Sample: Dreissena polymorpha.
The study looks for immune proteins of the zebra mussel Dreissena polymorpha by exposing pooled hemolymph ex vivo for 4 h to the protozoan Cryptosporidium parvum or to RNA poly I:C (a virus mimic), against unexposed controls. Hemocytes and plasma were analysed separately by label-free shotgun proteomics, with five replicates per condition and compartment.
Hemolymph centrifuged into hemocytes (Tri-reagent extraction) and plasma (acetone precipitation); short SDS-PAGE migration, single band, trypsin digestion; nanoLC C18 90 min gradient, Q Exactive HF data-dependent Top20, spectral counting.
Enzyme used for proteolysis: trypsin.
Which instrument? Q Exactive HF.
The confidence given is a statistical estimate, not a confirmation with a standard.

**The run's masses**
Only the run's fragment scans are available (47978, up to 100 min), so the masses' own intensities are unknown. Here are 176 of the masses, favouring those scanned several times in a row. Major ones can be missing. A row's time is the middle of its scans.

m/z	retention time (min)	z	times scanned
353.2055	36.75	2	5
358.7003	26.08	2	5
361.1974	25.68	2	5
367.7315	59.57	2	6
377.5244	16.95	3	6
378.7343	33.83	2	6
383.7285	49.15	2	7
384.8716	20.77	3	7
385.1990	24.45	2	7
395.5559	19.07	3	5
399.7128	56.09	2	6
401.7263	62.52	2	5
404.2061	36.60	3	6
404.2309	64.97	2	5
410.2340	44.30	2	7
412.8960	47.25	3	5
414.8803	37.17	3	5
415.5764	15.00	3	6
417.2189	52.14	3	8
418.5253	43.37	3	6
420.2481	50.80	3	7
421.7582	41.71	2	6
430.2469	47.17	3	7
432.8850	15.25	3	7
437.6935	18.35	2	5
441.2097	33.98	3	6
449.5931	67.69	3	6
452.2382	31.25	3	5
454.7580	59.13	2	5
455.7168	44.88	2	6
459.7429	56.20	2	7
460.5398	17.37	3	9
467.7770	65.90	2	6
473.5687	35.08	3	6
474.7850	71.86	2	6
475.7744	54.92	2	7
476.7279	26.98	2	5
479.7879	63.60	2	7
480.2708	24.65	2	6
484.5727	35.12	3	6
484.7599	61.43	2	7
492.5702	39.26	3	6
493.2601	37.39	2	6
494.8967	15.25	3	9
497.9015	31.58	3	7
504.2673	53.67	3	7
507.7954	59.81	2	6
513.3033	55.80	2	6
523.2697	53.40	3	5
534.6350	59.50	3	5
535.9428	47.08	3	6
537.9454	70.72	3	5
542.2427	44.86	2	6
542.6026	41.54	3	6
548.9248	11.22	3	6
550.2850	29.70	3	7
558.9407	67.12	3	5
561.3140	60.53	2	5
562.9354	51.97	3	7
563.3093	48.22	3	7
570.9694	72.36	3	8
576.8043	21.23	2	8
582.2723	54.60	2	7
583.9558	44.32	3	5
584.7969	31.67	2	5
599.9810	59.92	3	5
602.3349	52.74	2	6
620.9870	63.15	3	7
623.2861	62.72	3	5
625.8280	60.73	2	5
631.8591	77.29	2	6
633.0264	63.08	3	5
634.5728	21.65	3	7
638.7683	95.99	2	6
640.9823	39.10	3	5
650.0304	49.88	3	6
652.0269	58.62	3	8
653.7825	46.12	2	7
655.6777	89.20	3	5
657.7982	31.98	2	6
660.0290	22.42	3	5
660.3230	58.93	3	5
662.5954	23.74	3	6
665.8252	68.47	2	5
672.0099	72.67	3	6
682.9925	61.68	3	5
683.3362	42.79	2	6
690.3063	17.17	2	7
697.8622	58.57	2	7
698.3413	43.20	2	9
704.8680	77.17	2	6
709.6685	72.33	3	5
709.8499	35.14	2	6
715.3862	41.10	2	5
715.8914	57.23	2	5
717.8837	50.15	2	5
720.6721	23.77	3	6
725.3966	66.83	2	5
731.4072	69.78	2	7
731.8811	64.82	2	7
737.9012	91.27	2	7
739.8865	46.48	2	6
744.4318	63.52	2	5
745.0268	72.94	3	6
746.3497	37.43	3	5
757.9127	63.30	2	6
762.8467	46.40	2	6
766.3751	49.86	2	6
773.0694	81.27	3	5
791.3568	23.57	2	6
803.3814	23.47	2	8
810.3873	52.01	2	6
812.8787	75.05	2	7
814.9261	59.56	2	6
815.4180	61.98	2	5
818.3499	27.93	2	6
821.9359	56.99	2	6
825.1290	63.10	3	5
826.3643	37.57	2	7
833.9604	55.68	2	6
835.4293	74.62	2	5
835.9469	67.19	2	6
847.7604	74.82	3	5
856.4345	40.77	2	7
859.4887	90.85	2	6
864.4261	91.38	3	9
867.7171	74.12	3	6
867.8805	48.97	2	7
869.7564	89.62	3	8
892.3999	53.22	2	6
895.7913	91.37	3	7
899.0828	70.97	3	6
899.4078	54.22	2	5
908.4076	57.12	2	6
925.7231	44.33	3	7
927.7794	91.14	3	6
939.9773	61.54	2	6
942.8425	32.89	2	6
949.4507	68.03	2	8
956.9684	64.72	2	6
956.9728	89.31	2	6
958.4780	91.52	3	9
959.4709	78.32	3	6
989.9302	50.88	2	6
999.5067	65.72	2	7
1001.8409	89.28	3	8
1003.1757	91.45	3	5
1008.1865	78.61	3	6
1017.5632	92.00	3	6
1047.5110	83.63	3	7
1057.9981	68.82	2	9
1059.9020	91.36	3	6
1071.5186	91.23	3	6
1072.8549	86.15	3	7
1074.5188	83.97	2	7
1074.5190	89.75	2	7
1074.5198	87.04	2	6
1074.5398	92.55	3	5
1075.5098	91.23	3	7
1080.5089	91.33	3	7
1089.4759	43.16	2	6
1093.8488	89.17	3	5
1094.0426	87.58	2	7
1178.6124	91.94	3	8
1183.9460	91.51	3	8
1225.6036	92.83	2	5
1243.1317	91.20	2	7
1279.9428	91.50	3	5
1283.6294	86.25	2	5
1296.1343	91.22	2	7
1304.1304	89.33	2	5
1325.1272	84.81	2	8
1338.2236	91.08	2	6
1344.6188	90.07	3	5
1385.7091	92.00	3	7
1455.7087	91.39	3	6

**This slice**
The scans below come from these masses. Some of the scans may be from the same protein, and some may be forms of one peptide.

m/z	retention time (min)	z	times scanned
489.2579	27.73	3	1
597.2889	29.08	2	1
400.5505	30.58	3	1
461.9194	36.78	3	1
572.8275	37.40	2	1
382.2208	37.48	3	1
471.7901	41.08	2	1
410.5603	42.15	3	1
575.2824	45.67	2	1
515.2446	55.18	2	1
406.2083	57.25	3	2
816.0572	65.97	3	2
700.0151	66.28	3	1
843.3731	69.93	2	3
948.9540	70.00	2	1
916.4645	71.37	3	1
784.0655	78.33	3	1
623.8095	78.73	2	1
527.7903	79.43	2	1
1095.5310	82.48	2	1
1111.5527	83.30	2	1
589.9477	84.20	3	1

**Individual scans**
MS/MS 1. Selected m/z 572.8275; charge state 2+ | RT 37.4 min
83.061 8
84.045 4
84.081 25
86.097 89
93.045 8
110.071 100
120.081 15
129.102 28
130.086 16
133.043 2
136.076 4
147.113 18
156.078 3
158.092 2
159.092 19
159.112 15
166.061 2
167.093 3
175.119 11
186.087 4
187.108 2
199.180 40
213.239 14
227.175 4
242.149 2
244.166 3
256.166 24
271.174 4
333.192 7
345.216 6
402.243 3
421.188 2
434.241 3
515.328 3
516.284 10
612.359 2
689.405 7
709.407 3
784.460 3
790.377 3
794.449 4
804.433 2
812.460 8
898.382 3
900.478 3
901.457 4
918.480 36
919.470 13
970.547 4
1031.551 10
Peak assignments:
86.097	immonium L/I
199.180	a2
918.480	y7
129.102	y1-H2O
84.081	immonium K-NH3
159.092	immonium W
147.113	y1
130.086	y1-NH3
516.284	y8++
1031.551	y8
812.460	b7
689.405	y5
333.192	y2
901.457	y7-NH3
794.449	b7-H2O
227.175	b2
900.478	y7-H2O
434.241	y3
804.433	y6
Proposed sequence: IINDRVTWK, 0.99
Protein: Cystatin (DPMN_056876, A0A9D4CTD3)

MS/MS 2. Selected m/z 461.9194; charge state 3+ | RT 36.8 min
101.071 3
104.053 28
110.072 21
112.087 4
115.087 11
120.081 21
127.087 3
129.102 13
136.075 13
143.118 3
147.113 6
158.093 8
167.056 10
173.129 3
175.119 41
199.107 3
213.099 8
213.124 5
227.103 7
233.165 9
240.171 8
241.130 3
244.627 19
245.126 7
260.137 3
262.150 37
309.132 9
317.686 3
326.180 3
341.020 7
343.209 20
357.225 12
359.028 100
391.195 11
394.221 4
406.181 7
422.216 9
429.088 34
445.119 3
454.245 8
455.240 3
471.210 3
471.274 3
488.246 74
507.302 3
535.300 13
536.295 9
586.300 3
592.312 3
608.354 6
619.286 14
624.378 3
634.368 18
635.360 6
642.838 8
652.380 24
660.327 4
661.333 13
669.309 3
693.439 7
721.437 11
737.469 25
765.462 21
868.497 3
Peak assignments:
488.246	y4
175.119	y1
262.150	y2
104.053	immonium M
737.469	a7
652.380	b6
765.462	b7
244.627	y4++
634.368	b6-H2O
619.286	y5
357.225	b3
391.195	y3
158.093	y1-NH3
642.838	y11++
227.103	PE internal
245.126	y2-NH3
112.087	immonium R-NH3
199.107	PT internal
173.129	a2
317.686	b6-H2O++
592.312	y10++
Proposed sequence: VTRPPTIMPESR, 0.99
Protein: Uncharacterized protein (DPMN_120487, A0A9D4GJW0)
Looks chimeric with: GGGHILPYDQPAR, 3+, precursor 460.91. Ions: b4 309.132, y3 343.209, b5 422.216, b6 535.300

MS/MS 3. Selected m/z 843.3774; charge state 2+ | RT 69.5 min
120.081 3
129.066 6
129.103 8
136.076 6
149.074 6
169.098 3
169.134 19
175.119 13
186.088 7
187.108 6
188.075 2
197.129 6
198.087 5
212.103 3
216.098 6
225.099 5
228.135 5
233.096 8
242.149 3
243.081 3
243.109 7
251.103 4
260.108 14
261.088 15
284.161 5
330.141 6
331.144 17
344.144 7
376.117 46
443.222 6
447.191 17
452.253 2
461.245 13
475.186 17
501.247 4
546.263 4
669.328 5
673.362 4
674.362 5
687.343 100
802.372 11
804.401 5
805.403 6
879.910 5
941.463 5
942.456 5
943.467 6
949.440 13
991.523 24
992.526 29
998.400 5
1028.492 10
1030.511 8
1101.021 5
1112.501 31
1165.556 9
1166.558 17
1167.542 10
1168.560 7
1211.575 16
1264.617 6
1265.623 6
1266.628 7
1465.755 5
Peak assignments:
687.343	y7
376.117	b3
1112.501	y10
447.191	a4
475.186	b4
1211.575	y11
261.088	b2
175.119	y1
949.440	y9
461.245	y5
802.372	y8
233.096	a2
344.144	EDV internal
136.076	immonium Y
129.066	AG internal
669.328	y7-H2O
120.081	immonium F
243.081	b2-H2O
Proposed sequence: MEDVVYFDPEGTAGR, 0.99
Protein: Uncharacterized protein (DPMN_120487, A0A9D4GJW0)

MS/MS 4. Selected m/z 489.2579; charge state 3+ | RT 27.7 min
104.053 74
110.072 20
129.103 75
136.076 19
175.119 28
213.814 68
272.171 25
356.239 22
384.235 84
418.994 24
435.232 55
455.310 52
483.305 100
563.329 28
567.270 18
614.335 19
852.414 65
Peak assignments:
483.305	b5
384.235	b4
104.053	immonium M
852.414	y7
435.232	y3
455.310	a5
175.119	y1
563.329	y4
272.171	y2
356.239	a4
136.076	immonium Y
614.335	b6
Proposed sequence: RGGLVMSSDKYPR, 0.99
Protein: Uncharacterized protein (DPMN_120487, A0A9D4GJW0)

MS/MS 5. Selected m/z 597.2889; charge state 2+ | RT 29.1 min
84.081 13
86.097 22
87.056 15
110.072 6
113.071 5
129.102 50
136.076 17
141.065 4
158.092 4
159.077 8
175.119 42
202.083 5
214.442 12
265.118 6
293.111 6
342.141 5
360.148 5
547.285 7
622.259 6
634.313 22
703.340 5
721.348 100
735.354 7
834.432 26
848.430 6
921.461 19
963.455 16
Peak assignments:
721.348	y7
175.119	y1
834.432	y8
86.097	immonium L/I
634.313	y6
921.461	y9
87.056	immonium N
159.077	b2
547.285	y5
342.141	b4-H2O
360.148	b4
703.340	y7-H2O
202.083	NS internal
158.092	y1-NH3
141.065	b2-H2O
Proposed sequence: GTNSLSSGSIDR, 0.99
Protein: Uncharacterized protein (DPMN_120487, A0A9D4GJW0)

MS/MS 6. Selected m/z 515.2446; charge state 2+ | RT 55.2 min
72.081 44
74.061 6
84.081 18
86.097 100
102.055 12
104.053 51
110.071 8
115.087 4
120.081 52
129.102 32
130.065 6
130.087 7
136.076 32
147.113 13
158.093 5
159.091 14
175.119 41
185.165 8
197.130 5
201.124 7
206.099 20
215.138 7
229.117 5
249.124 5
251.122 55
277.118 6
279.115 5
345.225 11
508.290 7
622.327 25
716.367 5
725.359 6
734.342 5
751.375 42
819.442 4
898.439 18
Peak assignments:
86.097	immonium L/I
251.122	a2
120.081	immonium F
104.053	immonium M
751.375	y6
175.119	y1
136.076	immonium Y
622.327	y5
898.439	y7
102.055	immonium E
345.225	y3
508.290	y4
277.118	FE internal
158.093	y1-NH3
734.342	y6-NH3
249.124	FE-CO internal
279.115	b2
Proposed sequence: MFENYGLR, 0.99
Protein: Uncharacterized protein (DPMN_120487, A0A9D4GJW0)

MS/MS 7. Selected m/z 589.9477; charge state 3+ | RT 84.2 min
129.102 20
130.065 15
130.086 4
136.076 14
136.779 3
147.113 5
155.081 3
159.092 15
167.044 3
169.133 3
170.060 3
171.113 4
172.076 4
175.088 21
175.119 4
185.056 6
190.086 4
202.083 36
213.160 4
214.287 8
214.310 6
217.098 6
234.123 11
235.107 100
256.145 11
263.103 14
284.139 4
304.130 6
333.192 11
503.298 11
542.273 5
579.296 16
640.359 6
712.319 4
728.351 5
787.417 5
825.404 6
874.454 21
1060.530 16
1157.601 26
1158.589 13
Peak assignments:
235.107	a2
202.083	SN internal
1157.601	y9
874.454	y7
129.102	y1-H2O
1060.530	y8
579.296	y9++
159.092	immonium W
263.103	b2
333.192	y2
256.145	PW-CO internal
503.298	y4
640.359	y5
787.417	y6
147.113	y1
284.139	PW internal
171.113	GI internal
130.086	y1-NH3
712.319	PWSFHG internal
Proposed sequence: DFSNFPWSFHGIWK, 0.99
Protein: Endoglucanase (DPMN_065642, A0A9D3YWV0)

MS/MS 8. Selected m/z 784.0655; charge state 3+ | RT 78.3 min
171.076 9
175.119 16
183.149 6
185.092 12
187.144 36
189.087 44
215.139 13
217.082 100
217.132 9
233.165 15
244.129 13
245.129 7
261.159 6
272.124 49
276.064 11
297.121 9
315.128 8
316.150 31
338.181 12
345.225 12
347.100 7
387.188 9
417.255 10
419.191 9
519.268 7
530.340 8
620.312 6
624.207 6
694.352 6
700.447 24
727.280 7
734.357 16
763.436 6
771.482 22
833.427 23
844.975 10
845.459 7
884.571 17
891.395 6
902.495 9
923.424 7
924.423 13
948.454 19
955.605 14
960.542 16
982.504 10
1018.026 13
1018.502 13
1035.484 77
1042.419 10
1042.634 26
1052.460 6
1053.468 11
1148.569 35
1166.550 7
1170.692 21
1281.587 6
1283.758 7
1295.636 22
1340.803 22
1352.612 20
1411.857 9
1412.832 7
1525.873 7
Peak assignments:
217.082	b2
189.087	a2
316.150	b3
1042.634	y10
700.447	y6
771.482	y7
1340.803	y13
1170.692	y11
884.571	y8
955.605	y9
1018.026	y19++
276.064	C(cam)D internal
417.255	y3
844.975	y16++
982.504	y18++
902.495	y17++
387.188	b4
530.340	y4
347.100	AC(cam)D internal
1525.873	y15
763.436	y15++
Proposed sequence: SEVAC(cam)DYNAGLQSALAGLINRK, 0.99
Protein: Endoglucanase (DPMN_065642, A0A9D3YWV0)
Looks chimeric with: DGVFLSDVNTGWTR, 2+, precursor 783.88. Ions: y1 175.119, b3 272.124, b4 419.191, y4 519.268, y5 620.312, y6 734.357, y7 833.427, y8 948.454, y9 1035.484, y10 1148.569, y11 1295.636

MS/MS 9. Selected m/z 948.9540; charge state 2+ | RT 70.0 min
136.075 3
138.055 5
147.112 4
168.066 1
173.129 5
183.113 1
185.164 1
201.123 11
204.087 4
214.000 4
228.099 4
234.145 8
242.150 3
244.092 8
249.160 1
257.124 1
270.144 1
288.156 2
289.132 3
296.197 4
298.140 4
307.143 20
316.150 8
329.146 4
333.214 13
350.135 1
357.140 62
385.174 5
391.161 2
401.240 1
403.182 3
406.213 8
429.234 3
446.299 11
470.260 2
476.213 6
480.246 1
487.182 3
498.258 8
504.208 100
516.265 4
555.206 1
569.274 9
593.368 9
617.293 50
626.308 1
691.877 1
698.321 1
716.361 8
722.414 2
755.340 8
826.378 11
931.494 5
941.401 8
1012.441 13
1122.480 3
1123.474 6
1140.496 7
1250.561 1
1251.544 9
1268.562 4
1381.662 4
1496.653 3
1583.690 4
Peak assignments:
307.143	y2
1012.441	y9
201.123	b2
826.378	y7
1251.544	y11-NH3
569.274	y4
941.401	y8
755.340	y6
406.213	y3
498.258	b5-H2O
244.092	DAG internal
316.150	ISD internal
1140.496	y10
1123.474	y10-NH3
173.129	a2
1583.690	y14
296.197	b3-H2O
516.265	b5
1381.662	y12
1268.562	y11
147.112	y1
298.140	ISD-H2O internal
403.182	SISD internal
1122.480	y10-H2O
1496.653	y13
429.234	ISDL internal
136.075	immonium Y
289.132	y2-H2O
288.156	SIS internal
350.135	GEY internal
698.321	y5
183.113	b2-H2O
401.240	b4
1250.561	y11-H2O
270.144	SIS-H2O internal
Proposed sequence: LSISDLQQADAGEYVC(cam)K, 0.99
Protein: Uncharacterized protein (DPMN_120487, A0A9D4GJW0)

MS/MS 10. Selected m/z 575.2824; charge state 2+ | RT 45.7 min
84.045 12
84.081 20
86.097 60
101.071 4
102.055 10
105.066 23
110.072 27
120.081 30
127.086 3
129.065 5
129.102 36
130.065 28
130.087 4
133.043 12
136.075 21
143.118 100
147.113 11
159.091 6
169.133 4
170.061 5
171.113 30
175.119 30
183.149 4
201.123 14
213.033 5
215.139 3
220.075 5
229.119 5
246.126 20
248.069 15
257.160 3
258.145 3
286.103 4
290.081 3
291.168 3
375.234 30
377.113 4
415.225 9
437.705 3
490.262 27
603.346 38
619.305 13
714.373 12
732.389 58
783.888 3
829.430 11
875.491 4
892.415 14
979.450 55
Peak assignments:
143.118	a2
86.097	immonium L/I
732.389	y6
979.450	y8
603.346	y5
175.119	y1
171.113	b2
375.234	y3
490.262	y4
248.069	SC(cam) internal
892.415	y7
201.123	IS internal
133.043	immonium C(cam)
84.045	immonium E-H2O
714.373	y6-H2O
102.055	immonium E
220.075	SC(cam)-CO internal
229.119	LD internal
377.113	SC(cam)E internal
437.705	y7-H2O++
257.160	y2-NH3
258.145	b3
290.081	C(cam)E internal
Proposed sequence: GISC(cam)ELDTVR, 0.99
Protein: Uncharacterized protein (DPMN_143816, A0A9D4GH06)

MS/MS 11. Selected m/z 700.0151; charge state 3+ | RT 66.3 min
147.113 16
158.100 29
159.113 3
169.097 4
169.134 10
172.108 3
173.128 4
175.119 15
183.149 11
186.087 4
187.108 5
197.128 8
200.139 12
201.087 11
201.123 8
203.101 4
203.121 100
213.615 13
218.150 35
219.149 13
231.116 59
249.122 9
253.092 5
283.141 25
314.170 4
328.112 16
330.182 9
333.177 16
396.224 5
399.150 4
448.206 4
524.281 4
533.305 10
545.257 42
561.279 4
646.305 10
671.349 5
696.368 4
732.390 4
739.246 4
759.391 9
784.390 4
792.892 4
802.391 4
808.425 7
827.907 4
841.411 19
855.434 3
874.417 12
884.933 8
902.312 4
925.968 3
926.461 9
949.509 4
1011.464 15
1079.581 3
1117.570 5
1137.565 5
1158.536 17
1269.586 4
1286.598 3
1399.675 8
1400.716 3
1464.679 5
Peak assignments:
203.121	a2
231.116	b2
545.257	y5
218.150	y2
283.141	PGQ internal
841.411	y15++
1158.536	y10
147.113	y1
333.177	y3
328.112	PDD internal
1011.464	y9
874.417	y8
200.139	y2-H2O
646.305	y6
330.182	b3
759.391	y7
1399.675	y12
884.933	y16++
201.123	y2-NH3
187.108	VS internal
396.224	PGQL internal
671.349	PGQLQF internal
253.092	HD internal
448.206	y4
1269.586	y11-NH3
399.150	PDDA internal
186.087	GQ internal
169.097	VS-H2O internal
524.281	PGQLQ internal
792.892	y14++
159.113	VS-CO internal
1286.598	y11
Proposed sequence: MVVSPGQLQFHDLTPDDAK, 0.99
Protein: Uncharacterized protein (DPMN_120487, A0A9D4GJW0)

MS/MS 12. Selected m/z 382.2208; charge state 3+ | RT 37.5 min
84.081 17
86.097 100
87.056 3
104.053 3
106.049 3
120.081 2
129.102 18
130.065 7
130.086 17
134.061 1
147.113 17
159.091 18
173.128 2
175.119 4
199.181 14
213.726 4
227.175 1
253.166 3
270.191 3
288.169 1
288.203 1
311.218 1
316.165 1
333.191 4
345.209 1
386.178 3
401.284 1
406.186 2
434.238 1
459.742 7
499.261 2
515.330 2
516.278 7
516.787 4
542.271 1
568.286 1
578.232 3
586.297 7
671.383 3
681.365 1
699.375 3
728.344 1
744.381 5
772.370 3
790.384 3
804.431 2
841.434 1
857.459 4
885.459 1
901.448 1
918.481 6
Same neutral mass as scan 1, in a different charge state and at about the same time. Recurring here: scan 1's b2, y1, y2, y3, y6, y7 and y8++.
Peak assignments:
86.097	immonium L/I
159.091	immonium W
129.102	y1-H2O
84.081	immonium K-NH3
130.086	y1-NH3
147.113	y1
199.181	a2
459.742	y7++
516.278	y8++
918.481	y7
333.191	y2
386.178	NDR internal
87.056	immonium N
499.261	INDR internal
804.431	y6
434.238	y3
345.209	y5++
227.175	b2
316.165	y2-NH3
901.448	y7-NH3
Proposed sequence: IINDRVTWK, 0.99
Protein: Cystatin (DPMN_056876, A0A9D4CTD3)

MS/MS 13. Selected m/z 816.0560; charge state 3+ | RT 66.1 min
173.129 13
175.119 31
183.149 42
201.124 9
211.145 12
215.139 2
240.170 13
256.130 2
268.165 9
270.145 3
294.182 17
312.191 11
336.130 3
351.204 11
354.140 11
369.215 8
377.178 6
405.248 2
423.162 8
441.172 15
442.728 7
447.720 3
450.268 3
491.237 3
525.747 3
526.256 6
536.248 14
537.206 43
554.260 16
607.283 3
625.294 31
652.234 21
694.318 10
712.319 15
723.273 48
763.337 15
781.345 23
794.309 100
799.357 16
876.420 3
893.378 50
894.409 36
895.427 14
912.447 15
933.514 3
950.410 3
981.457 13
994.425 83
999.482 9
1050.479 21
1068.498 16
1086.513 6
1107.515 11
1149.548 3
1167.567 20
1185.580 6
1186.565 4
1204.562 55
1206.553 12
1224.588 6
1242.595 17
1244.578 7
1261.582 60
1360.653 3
Peak assignments:
794.309	y7
994.425	y9
1261.582	y12
1204.562	y11
893.378	y8
723.273	y6
537.206	y4
183.149	PI-CO internal
175.119	y1
625.294	b6
781.345	b8-H2O
652.234	y5
1167.567	b12-H2O
1242.595	b13
294.182	PIT-H2O internal
799.357	b8
554.260	b5
1068.498	b11-H2O
912.447	b9
441.172	b4
712.319	b7
536.248	b5-H2O
981.457	b10-H2O
173.129	SL-CO internal
211.145	PI internal
312.191	PIT internal
1107.515	y10
354.140	b3
694.318	b7-H2O
201.124	SL internal
268.165	GPI internal
999.482	b10
423.162	b4-H2O
369.215	GPIT internal
1224.588	b13-H2O
1086.513	b11
1185.580	b12
377.178	y3
336.130	b3-H2O
607.283	b6-H2O
1360.653	y13
447.720	b9-H2O++
491.237	b10-H2O++
215.139	IT internal
Proposed sequence: SEHSLASSLSSVGPITVAADC(cam)SDR, 0.99
Protein: Peptidase C1A papain C-terminal domain-containing protein (DPMN_152317, A0A9D4FH91)

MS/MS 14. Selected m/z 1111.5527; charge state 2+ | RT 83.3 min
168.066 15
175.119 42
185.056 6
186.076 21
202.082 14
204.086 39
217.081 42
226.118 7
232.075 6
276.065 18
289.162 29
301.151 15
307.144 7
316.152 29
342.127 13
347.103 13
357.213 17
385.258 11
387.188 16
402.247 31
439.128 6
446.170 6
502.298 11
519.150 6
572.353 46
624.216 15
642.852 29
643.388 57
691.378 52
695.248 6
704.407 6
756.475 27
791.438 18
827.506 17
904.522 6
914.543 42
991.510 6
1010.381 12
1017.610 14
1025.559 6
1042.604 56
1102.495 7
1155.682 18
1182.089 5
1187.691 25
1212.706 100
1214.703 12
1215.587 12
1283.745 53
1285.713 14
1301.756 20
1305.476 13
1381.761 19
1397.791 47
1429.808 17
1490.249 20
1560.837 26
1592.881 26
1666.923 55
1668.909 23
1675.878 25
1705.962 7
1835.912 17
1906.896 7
Compared with scan 8, the neutral mass is about 128.08 Da lighter. Recurring here: that scan's b2, b3 and b4. Shifted by that mass: scan 8's y4 to 402.247 (y3 here), y6 to 572.353 (y5 here), y7 to 643.388 (y6 here), y8 to 756.475 (y7 here), y9 to 827.506 (y8 here).
Peak assignments:
1212.706	y12
643.388	y6
1042.604	y10
1283.745	y13
1397.791	y14
572.353	y5
175.119	y1
217.081	b2
914.543	y9
402.247	y3
289.162	y2
316.152	b3
756.475	y7
1560.837	y15
1675.878	y16
276.065	C(cam)D internal
1155.682	y11
827.506	y8
1835.912	y17
387.188	b4
347.103	AC(cam)D internal
1010.381	b9
439.128	C(cam)DY internal
446.170	VAC(cam)D internal
232.075	AC(cam) internal
Proposed sequence: SEVAC(cam)DYNAGLQSALAGLINR, 0.99
Protein: Endoglucanase (DPMN_065642, A0A9D3YWV0)

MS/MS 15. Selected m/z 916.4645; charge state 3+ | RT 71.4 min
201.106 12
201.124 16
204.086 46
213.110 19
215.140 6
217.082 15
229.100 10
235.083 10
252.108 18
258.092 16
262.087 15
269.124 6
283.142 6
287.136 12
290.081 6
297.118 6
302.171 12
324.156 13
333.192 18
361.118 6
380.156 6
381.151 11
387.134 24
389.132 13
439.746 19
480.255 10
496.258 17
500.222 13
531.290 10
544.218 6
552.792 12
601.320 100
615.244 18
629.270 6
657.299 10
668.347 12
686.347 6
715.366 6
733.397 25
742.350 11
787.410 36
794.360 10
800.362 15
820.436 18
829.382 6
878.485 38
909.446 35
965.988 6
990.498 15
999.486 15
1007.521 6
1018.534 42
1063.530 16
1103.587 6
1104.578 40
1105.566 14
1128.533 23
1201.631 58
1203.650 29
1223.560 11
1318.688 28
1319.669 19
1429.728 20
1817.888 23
Peak assignments:
1018.534	y8
909.446	y15++
1203.650	y10
1318.688	y11
387.134	PC(cam)E internal
1817.888	y15
615.244	PC(cam)EID internal
820.436	y6
333.192	y2
496.258	y3
201.124	b2
287.136	GQT internal
302.171	a3
1007.521	y17-H2O++
269.124	GQT-H2O internal
715.366	b7
686.347	PTPNIY internal
965.988	y16++
Proposed sequence: ISEGQTVTLPC(cam)EIDGKPTPNIYWK via the M+1 peak, 0.90
Protein: Uncharacterized protein (DPMN_120487, A0A9D4GJW0)

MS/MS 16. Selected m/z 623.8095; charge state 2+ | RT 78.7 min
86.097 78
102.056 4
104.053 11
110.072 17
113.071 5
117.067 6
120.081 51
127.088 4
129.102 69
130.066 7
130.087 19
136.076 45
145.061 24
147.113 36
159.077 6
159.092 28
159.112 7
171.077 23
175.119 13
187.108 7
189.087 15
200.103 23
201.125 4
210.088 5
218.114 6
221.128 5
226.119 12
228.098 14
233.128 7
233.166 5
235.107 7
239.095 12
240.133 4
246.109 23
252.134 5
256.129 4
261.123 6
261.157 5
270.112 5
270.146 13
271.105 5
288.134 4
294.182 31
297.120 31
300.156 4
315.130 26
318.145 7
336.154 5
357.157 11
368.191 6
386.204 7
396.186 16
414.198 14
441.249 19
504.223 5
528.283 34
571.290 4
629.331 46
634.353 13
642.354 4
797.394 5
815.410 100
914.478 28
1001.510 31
Peak assignments:
815.410	y6
129.102	y1-H2O
120.081	immonium F
629.331	y5
147.113	y1
528.283	y4
1001.510	y8
294.182	y2
914.478	y7
159.092	immonium W
315.130	b4-H2O
145.061	b2
246.109	b3
171.077	TS-H2O internal
130.087	y1-NH3
441.249	y3
189.087	TS internal
414.198	b5-H2O
228.098	b3-H2O
318.145	TSF-H2O internal
187.108	SV internal
235.107	SF internal
159.112	SV-CO internal
159.077	GT internal
218.114	a3
117.067	a2
336.154	TSF internal
797.394	y6-H2O
288.134	WT internal
571.290	y10-H2O++
Proposed sequence: SGTSVWTSFFK, 0.99
Protein: Sema domain-containing protein (DPMN_116487, A0A9D4KPX3)

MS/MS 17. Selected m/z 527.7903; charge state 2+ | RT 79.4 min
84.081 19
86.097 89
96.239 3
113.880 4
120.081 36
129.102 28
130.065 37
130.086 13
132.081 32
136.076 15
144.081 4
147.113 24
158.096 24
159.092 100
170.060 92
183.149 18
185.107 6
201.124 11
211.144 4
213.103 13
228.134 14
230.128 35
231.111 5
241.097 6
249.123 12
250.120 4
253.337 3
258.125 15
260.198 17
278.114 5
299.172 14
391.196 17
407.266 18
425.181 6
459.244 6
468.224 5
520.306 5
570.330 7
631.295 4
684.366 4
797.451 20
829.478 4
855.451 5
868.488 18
Peak assignments:
159.092	immonium W
86.097	immonium L/I
120.081	immonium F
230.128	a2
129.102	y1-H2O
147.113	y1
797.451	y6
84.081	immonium K-NH3
407.266	y3
868.488	y7
260.198	y2
391.196	LNY internal
136.076	immonium Y
258.125	b2
299.172	ALN internal
228.134	LN internal
130.086	y1-NH3
570.330	y4
425.181	NYF internal
278.114	NY internal
468.224	b4-NH3
631.295	b5-NH3
684.366	y5
250.120	NY-CO internal
Proposed sequence: WALNYFLK, 0.99
Protein: Endoglucanase (DPMN_065642, A0A9D3YWV0)

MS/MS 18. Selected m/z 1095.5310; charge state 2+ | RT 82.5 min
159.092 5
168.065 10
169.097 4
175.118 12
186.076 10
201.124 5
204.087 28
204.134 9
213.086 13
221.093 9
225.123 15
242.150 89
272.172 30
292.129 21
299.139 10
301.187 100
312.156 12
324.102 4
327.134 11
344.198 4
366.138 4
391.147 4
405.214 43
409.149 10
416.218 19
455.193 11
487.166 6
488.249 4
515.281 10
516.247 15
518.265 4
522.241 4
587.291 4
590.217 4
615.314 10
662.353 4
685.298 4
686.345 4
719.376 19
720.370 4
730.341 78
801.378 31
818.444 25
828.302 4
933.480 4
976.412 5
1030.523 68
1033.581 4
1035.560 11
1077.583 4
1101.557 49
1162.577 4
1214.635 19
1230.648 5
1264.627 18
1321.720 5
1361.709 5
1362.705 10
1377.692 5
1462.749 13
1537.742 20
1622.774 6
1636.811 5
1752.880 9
Peak assignments:
301.187	y3
242.150	b2
1030.523	y10
1101.557	y11
405.214	b3
818.444	y8
292.129	QY internal
719.376	y7
416.218	y4
1214.635	y12
225.123	b2-NH3
516.247	PDVGF internal
1462.749	y14
213.086	PD internal
312.156	PDV internal
455.193	QYY internal
327.134	YY internal
615.314	PDVGFV internal
299.139	YY-CO internal
515.281	y5
204.134	y2
1622.774	y15
487.166	YYC(cam) internal
1361.709	y13
976.412	b7
933.480	y9
324.102	YC(cam) internal
169.097	AP internal
522.241	C(cam)TFI internal
662.353	y6
Proposed sequence: IQYYC(cam)TFIAPDVGFVDPGK, 0.99
Protein: Endoglucanase (DPMN_065642, A0A9D3YWV0)

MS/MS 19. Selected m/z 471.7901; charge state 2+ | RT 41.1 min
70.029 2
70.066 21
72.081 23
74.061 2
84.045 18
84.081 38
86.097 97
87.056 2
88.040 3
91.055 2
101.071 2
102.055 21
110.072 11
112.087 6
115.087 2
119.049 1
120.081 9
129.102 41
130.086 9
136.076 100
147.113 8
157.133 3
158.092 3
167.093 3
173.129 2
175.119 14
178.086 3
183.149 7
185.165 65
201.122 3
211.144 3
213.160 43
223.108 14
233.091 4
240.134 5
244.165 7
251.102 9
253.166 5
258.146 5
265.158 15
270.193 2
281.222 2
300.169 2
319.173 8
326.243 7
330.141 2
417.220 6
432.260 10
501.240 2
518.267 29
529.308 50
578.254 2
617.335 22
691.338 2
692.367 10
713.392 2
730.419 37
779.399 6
Peak assignments:
86.097	immonium L/I
185.165	a2
213.160	b2
730.419	y7
518.267	y5
72.081	immonium V
617.335	y6
175.119	y1
326.243	b3
417.220	y4
112.087	immonium R-NH3
258.146	VTG internal
240.134	VTG-H2O internal
158.092	y1-NH3
201.122	VT internal
74.061	immonium T
173.129	VT-CO internal
501.240	y5-NH3
87.056	immonium N
713.392	y7-NH3
300.169	y6-H2O++
Proposed sequence: IVLVTGANR, 0.98
Protein: C-factor (DPMN_005165, A0A9D4MRM7)

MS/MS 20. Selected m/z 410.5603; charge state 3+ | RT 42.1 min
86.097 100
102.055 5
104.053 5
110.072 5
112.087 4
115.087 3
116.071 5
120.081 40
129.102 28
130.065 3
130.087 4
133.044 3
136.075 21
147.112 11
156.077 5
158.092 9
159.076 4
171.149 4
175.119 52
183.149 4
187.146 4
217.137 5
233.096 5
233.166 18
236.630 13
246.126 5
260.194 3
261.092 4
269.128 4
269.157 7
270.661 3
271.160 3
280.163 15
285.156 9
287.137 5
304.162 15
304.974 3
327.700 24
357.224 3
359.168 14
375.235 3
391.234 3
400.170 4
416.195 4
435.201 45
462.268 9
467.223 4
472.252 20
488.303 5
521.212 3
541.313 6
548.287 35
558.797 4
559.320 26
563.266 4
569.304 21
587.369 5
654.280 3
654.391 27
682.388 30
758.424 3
Peak assignments:
86.097	immonium L/I
175.119	y1
435.201	y3
548.287	y4
682.388	b6
654.391	a6
569.304	b5
472.252	b4
304.162	y2
359.168	SRD internal
236.630	b4++
158.092	y1-NH3
285.156	b5++
541.313	a5
104.053	immonium M
233.096	ME-CO internal
287.137	y2-NH3
102.055	immonium E
261.092	ME internal
558.797	y9++
112.087	immonium R-NH3
357.224	b3
758.424	y6
Proposed sequence: LSRDPLIMER, 0.99
Protein: Sema domain-containing protein (DPMN_116487, A0A9D4KPX3)

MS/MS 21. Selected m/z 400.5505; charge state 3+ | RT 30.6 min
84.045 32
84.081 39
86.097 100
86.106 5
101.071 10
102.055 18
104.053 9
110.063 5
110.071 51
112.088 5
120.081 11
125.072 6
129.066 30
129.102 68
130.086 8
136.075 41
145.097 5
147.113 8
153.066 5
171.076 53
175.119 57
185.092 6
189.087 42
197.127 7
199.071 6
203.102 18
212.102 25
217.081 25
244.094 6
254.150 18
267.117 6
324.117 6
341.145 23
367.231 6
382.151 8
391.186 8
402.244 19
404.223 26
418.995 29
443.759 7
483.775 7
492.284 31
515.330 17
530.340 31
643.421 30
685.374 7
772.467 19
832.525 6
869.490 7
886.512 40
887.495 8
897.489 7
Peak assignments:
86.097	immonium L/I
175.119	y1
189.087	a2
886.512	y7
84.081	immonium K-NH3
84.045	immonium E-H2O
530.340	y4
492.284	y8++
643.421	y5
217.081	b2
212.102	PN internal
341.145	PNE internal
402.244	y3
772.467	y6
102.055	immonium E
391.186	b7-NH3++
869.490	y7-NH3
483.775	y8-NH3++
443.759	y7++
199.071	b2-H2O
244.094	NE internal
112.088	immonium R-NH3
Proposed sequence: TDPNEIKNLR, 0.99
Protein: Uncharacterized protein (DPMN_120487, A0A9D4GJW0)

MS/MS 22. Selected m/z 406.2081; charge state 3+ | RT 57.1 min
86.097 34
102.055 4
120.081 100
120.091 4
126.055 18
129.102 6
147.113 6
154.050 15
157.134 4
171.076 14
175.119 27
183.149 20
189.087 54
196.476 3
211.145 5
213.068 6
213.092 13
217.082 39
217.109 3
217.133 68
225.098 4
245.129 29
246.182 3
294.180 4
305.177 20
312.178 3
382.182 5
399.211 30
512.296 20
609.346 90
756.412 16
Peak assignments:
120.081	immonium F
609.346	y5
217.133	FP-CO internal
189.087	a2
217.082	b2
86.097	immonium L/I
399.211	y3
245.129	FP internal
175.119	y1
305.177	y5++
512.296	y4
183.149	PI-CO internal
756.412	y6
382.182	y3-NH3
211.145	PI internal
225.098	SH internal
102.055	immonium E
312.178	y2
Proposed sequence: SEFPFPISHR, 0.99
Protein: Sema domain-containing protein (DPMN_017330, A0A9D4NF53)

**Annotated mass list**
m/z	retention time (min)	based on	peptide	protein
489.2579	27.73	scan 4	RGGLVMSSDKYPR	Uncharacterized protein (A0A9D4GJW0)
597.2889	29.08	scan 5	GTNSLSSGSIDR	Uncharacterized protein (A0A9D4GJW0)
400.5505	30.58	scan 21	TDPNEIKNLR	Uncharacterized protein (A0A9D4GJW0)
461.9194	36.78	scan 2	VTRPPTIMPESR	Uncharacterized protein (A0A9D4GJW0)
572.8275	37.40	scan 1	IINDRVTWK	Cystatin (A0A9D4CTD3)
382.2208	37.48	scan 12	IINDRVTWK	Cystatin (A0A9D4CTD3)
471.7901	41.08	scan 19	IVLVTGANR	C-factor (A0A9D4MRM7)
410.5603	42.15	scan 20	LSRDPLIMER	Sema domain-containing protein (A0A9D4KPX3)
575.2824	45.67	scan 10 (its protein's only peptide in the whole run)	GISC(cam)ELDTVR	Uncharacterized protein (A0A9D4GH06) (rests on one peptide)
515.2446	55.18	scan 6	MFENYGLR	Uncharacterized protein (A0A9D4GJW0)
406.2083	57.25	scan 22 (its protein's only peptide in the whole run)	SEFPFPISHR	Sema domain-containing protein (A0A9D4NF53) (rests on one peptide)
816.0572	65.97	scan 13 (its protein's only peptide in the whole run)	SEHSLASSLSSVGPITVAADC(cam)SDR	Peptidase C1A papain C-terminal domain-containing protein (A0A9D4FH91) (rests on one peptide)
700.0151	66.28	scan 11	MVVSPGQLQFHDLTPDDAK	Uncharacterized protein (A0A9D4GJW0)
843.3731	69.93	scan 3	MEDVVYFDPEGTAGR	Uncharacterized protein (A0A9D4GJW0)
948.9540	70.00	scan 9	LSISDLQQADAGEYVC(cam)K	Uncharacterized protein (A0A9D4GJW0)
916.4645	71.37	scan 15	ISEGQTVTLPC(cam)EIDGKPTPNIYWK via the M+1 peak	Uncharacterized protein (A0A9D4GJW0)
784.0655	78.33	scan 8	SEVAC(cam)DYNAGLQSALAGLINRK	Endoglucanase (A0A9D3YWV0)
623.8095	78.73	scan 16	SGTSVWTSFFK	Sema domain-containing protein (A0A9D4KPX3)
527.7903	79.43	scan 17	WALNYFLK	Endoglucanase (A0A9D3YWV0)
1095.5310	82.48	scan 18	IQYYC(cam)TFIAPDVGFVDPGK	Endoglucanase (A0A9D3YWV0)
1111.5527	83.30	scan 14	SEVAC(cam)DYNAGLQSALAGLINR	Endoglucanase (A0A9D3YWV0)
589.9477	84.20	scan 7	DFSNFPWSFHGIWK	Endoglucanase (A0A9D3YWV0)

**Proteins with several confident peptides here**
- Scans 2, 3, 4, 5, 6, 9, 11, 15 and 21: 9 peptides of Uncharacterized protein (DPMN_120487, A0A9D4GJW0). These scans cover residues 25-51, 309-337, 395-413, 450-486, 555-564 and 582-589 of its 695 residues.
- Scans 7, 8, 14, 17 and 18: 5 peptides of Endoglucanase (DPMN_065642, A0A9D3YWV0). These scans cover residues 45-63, 106-119, 319-326 and 643-664 of its 668 residues.
- Scans 16 and 20: 2 peptides of Sema domain-containing protein (DPMN_116487, A0A9D4KPX3). These scans cover residues 100-109 and 171-181 of its 656 residues.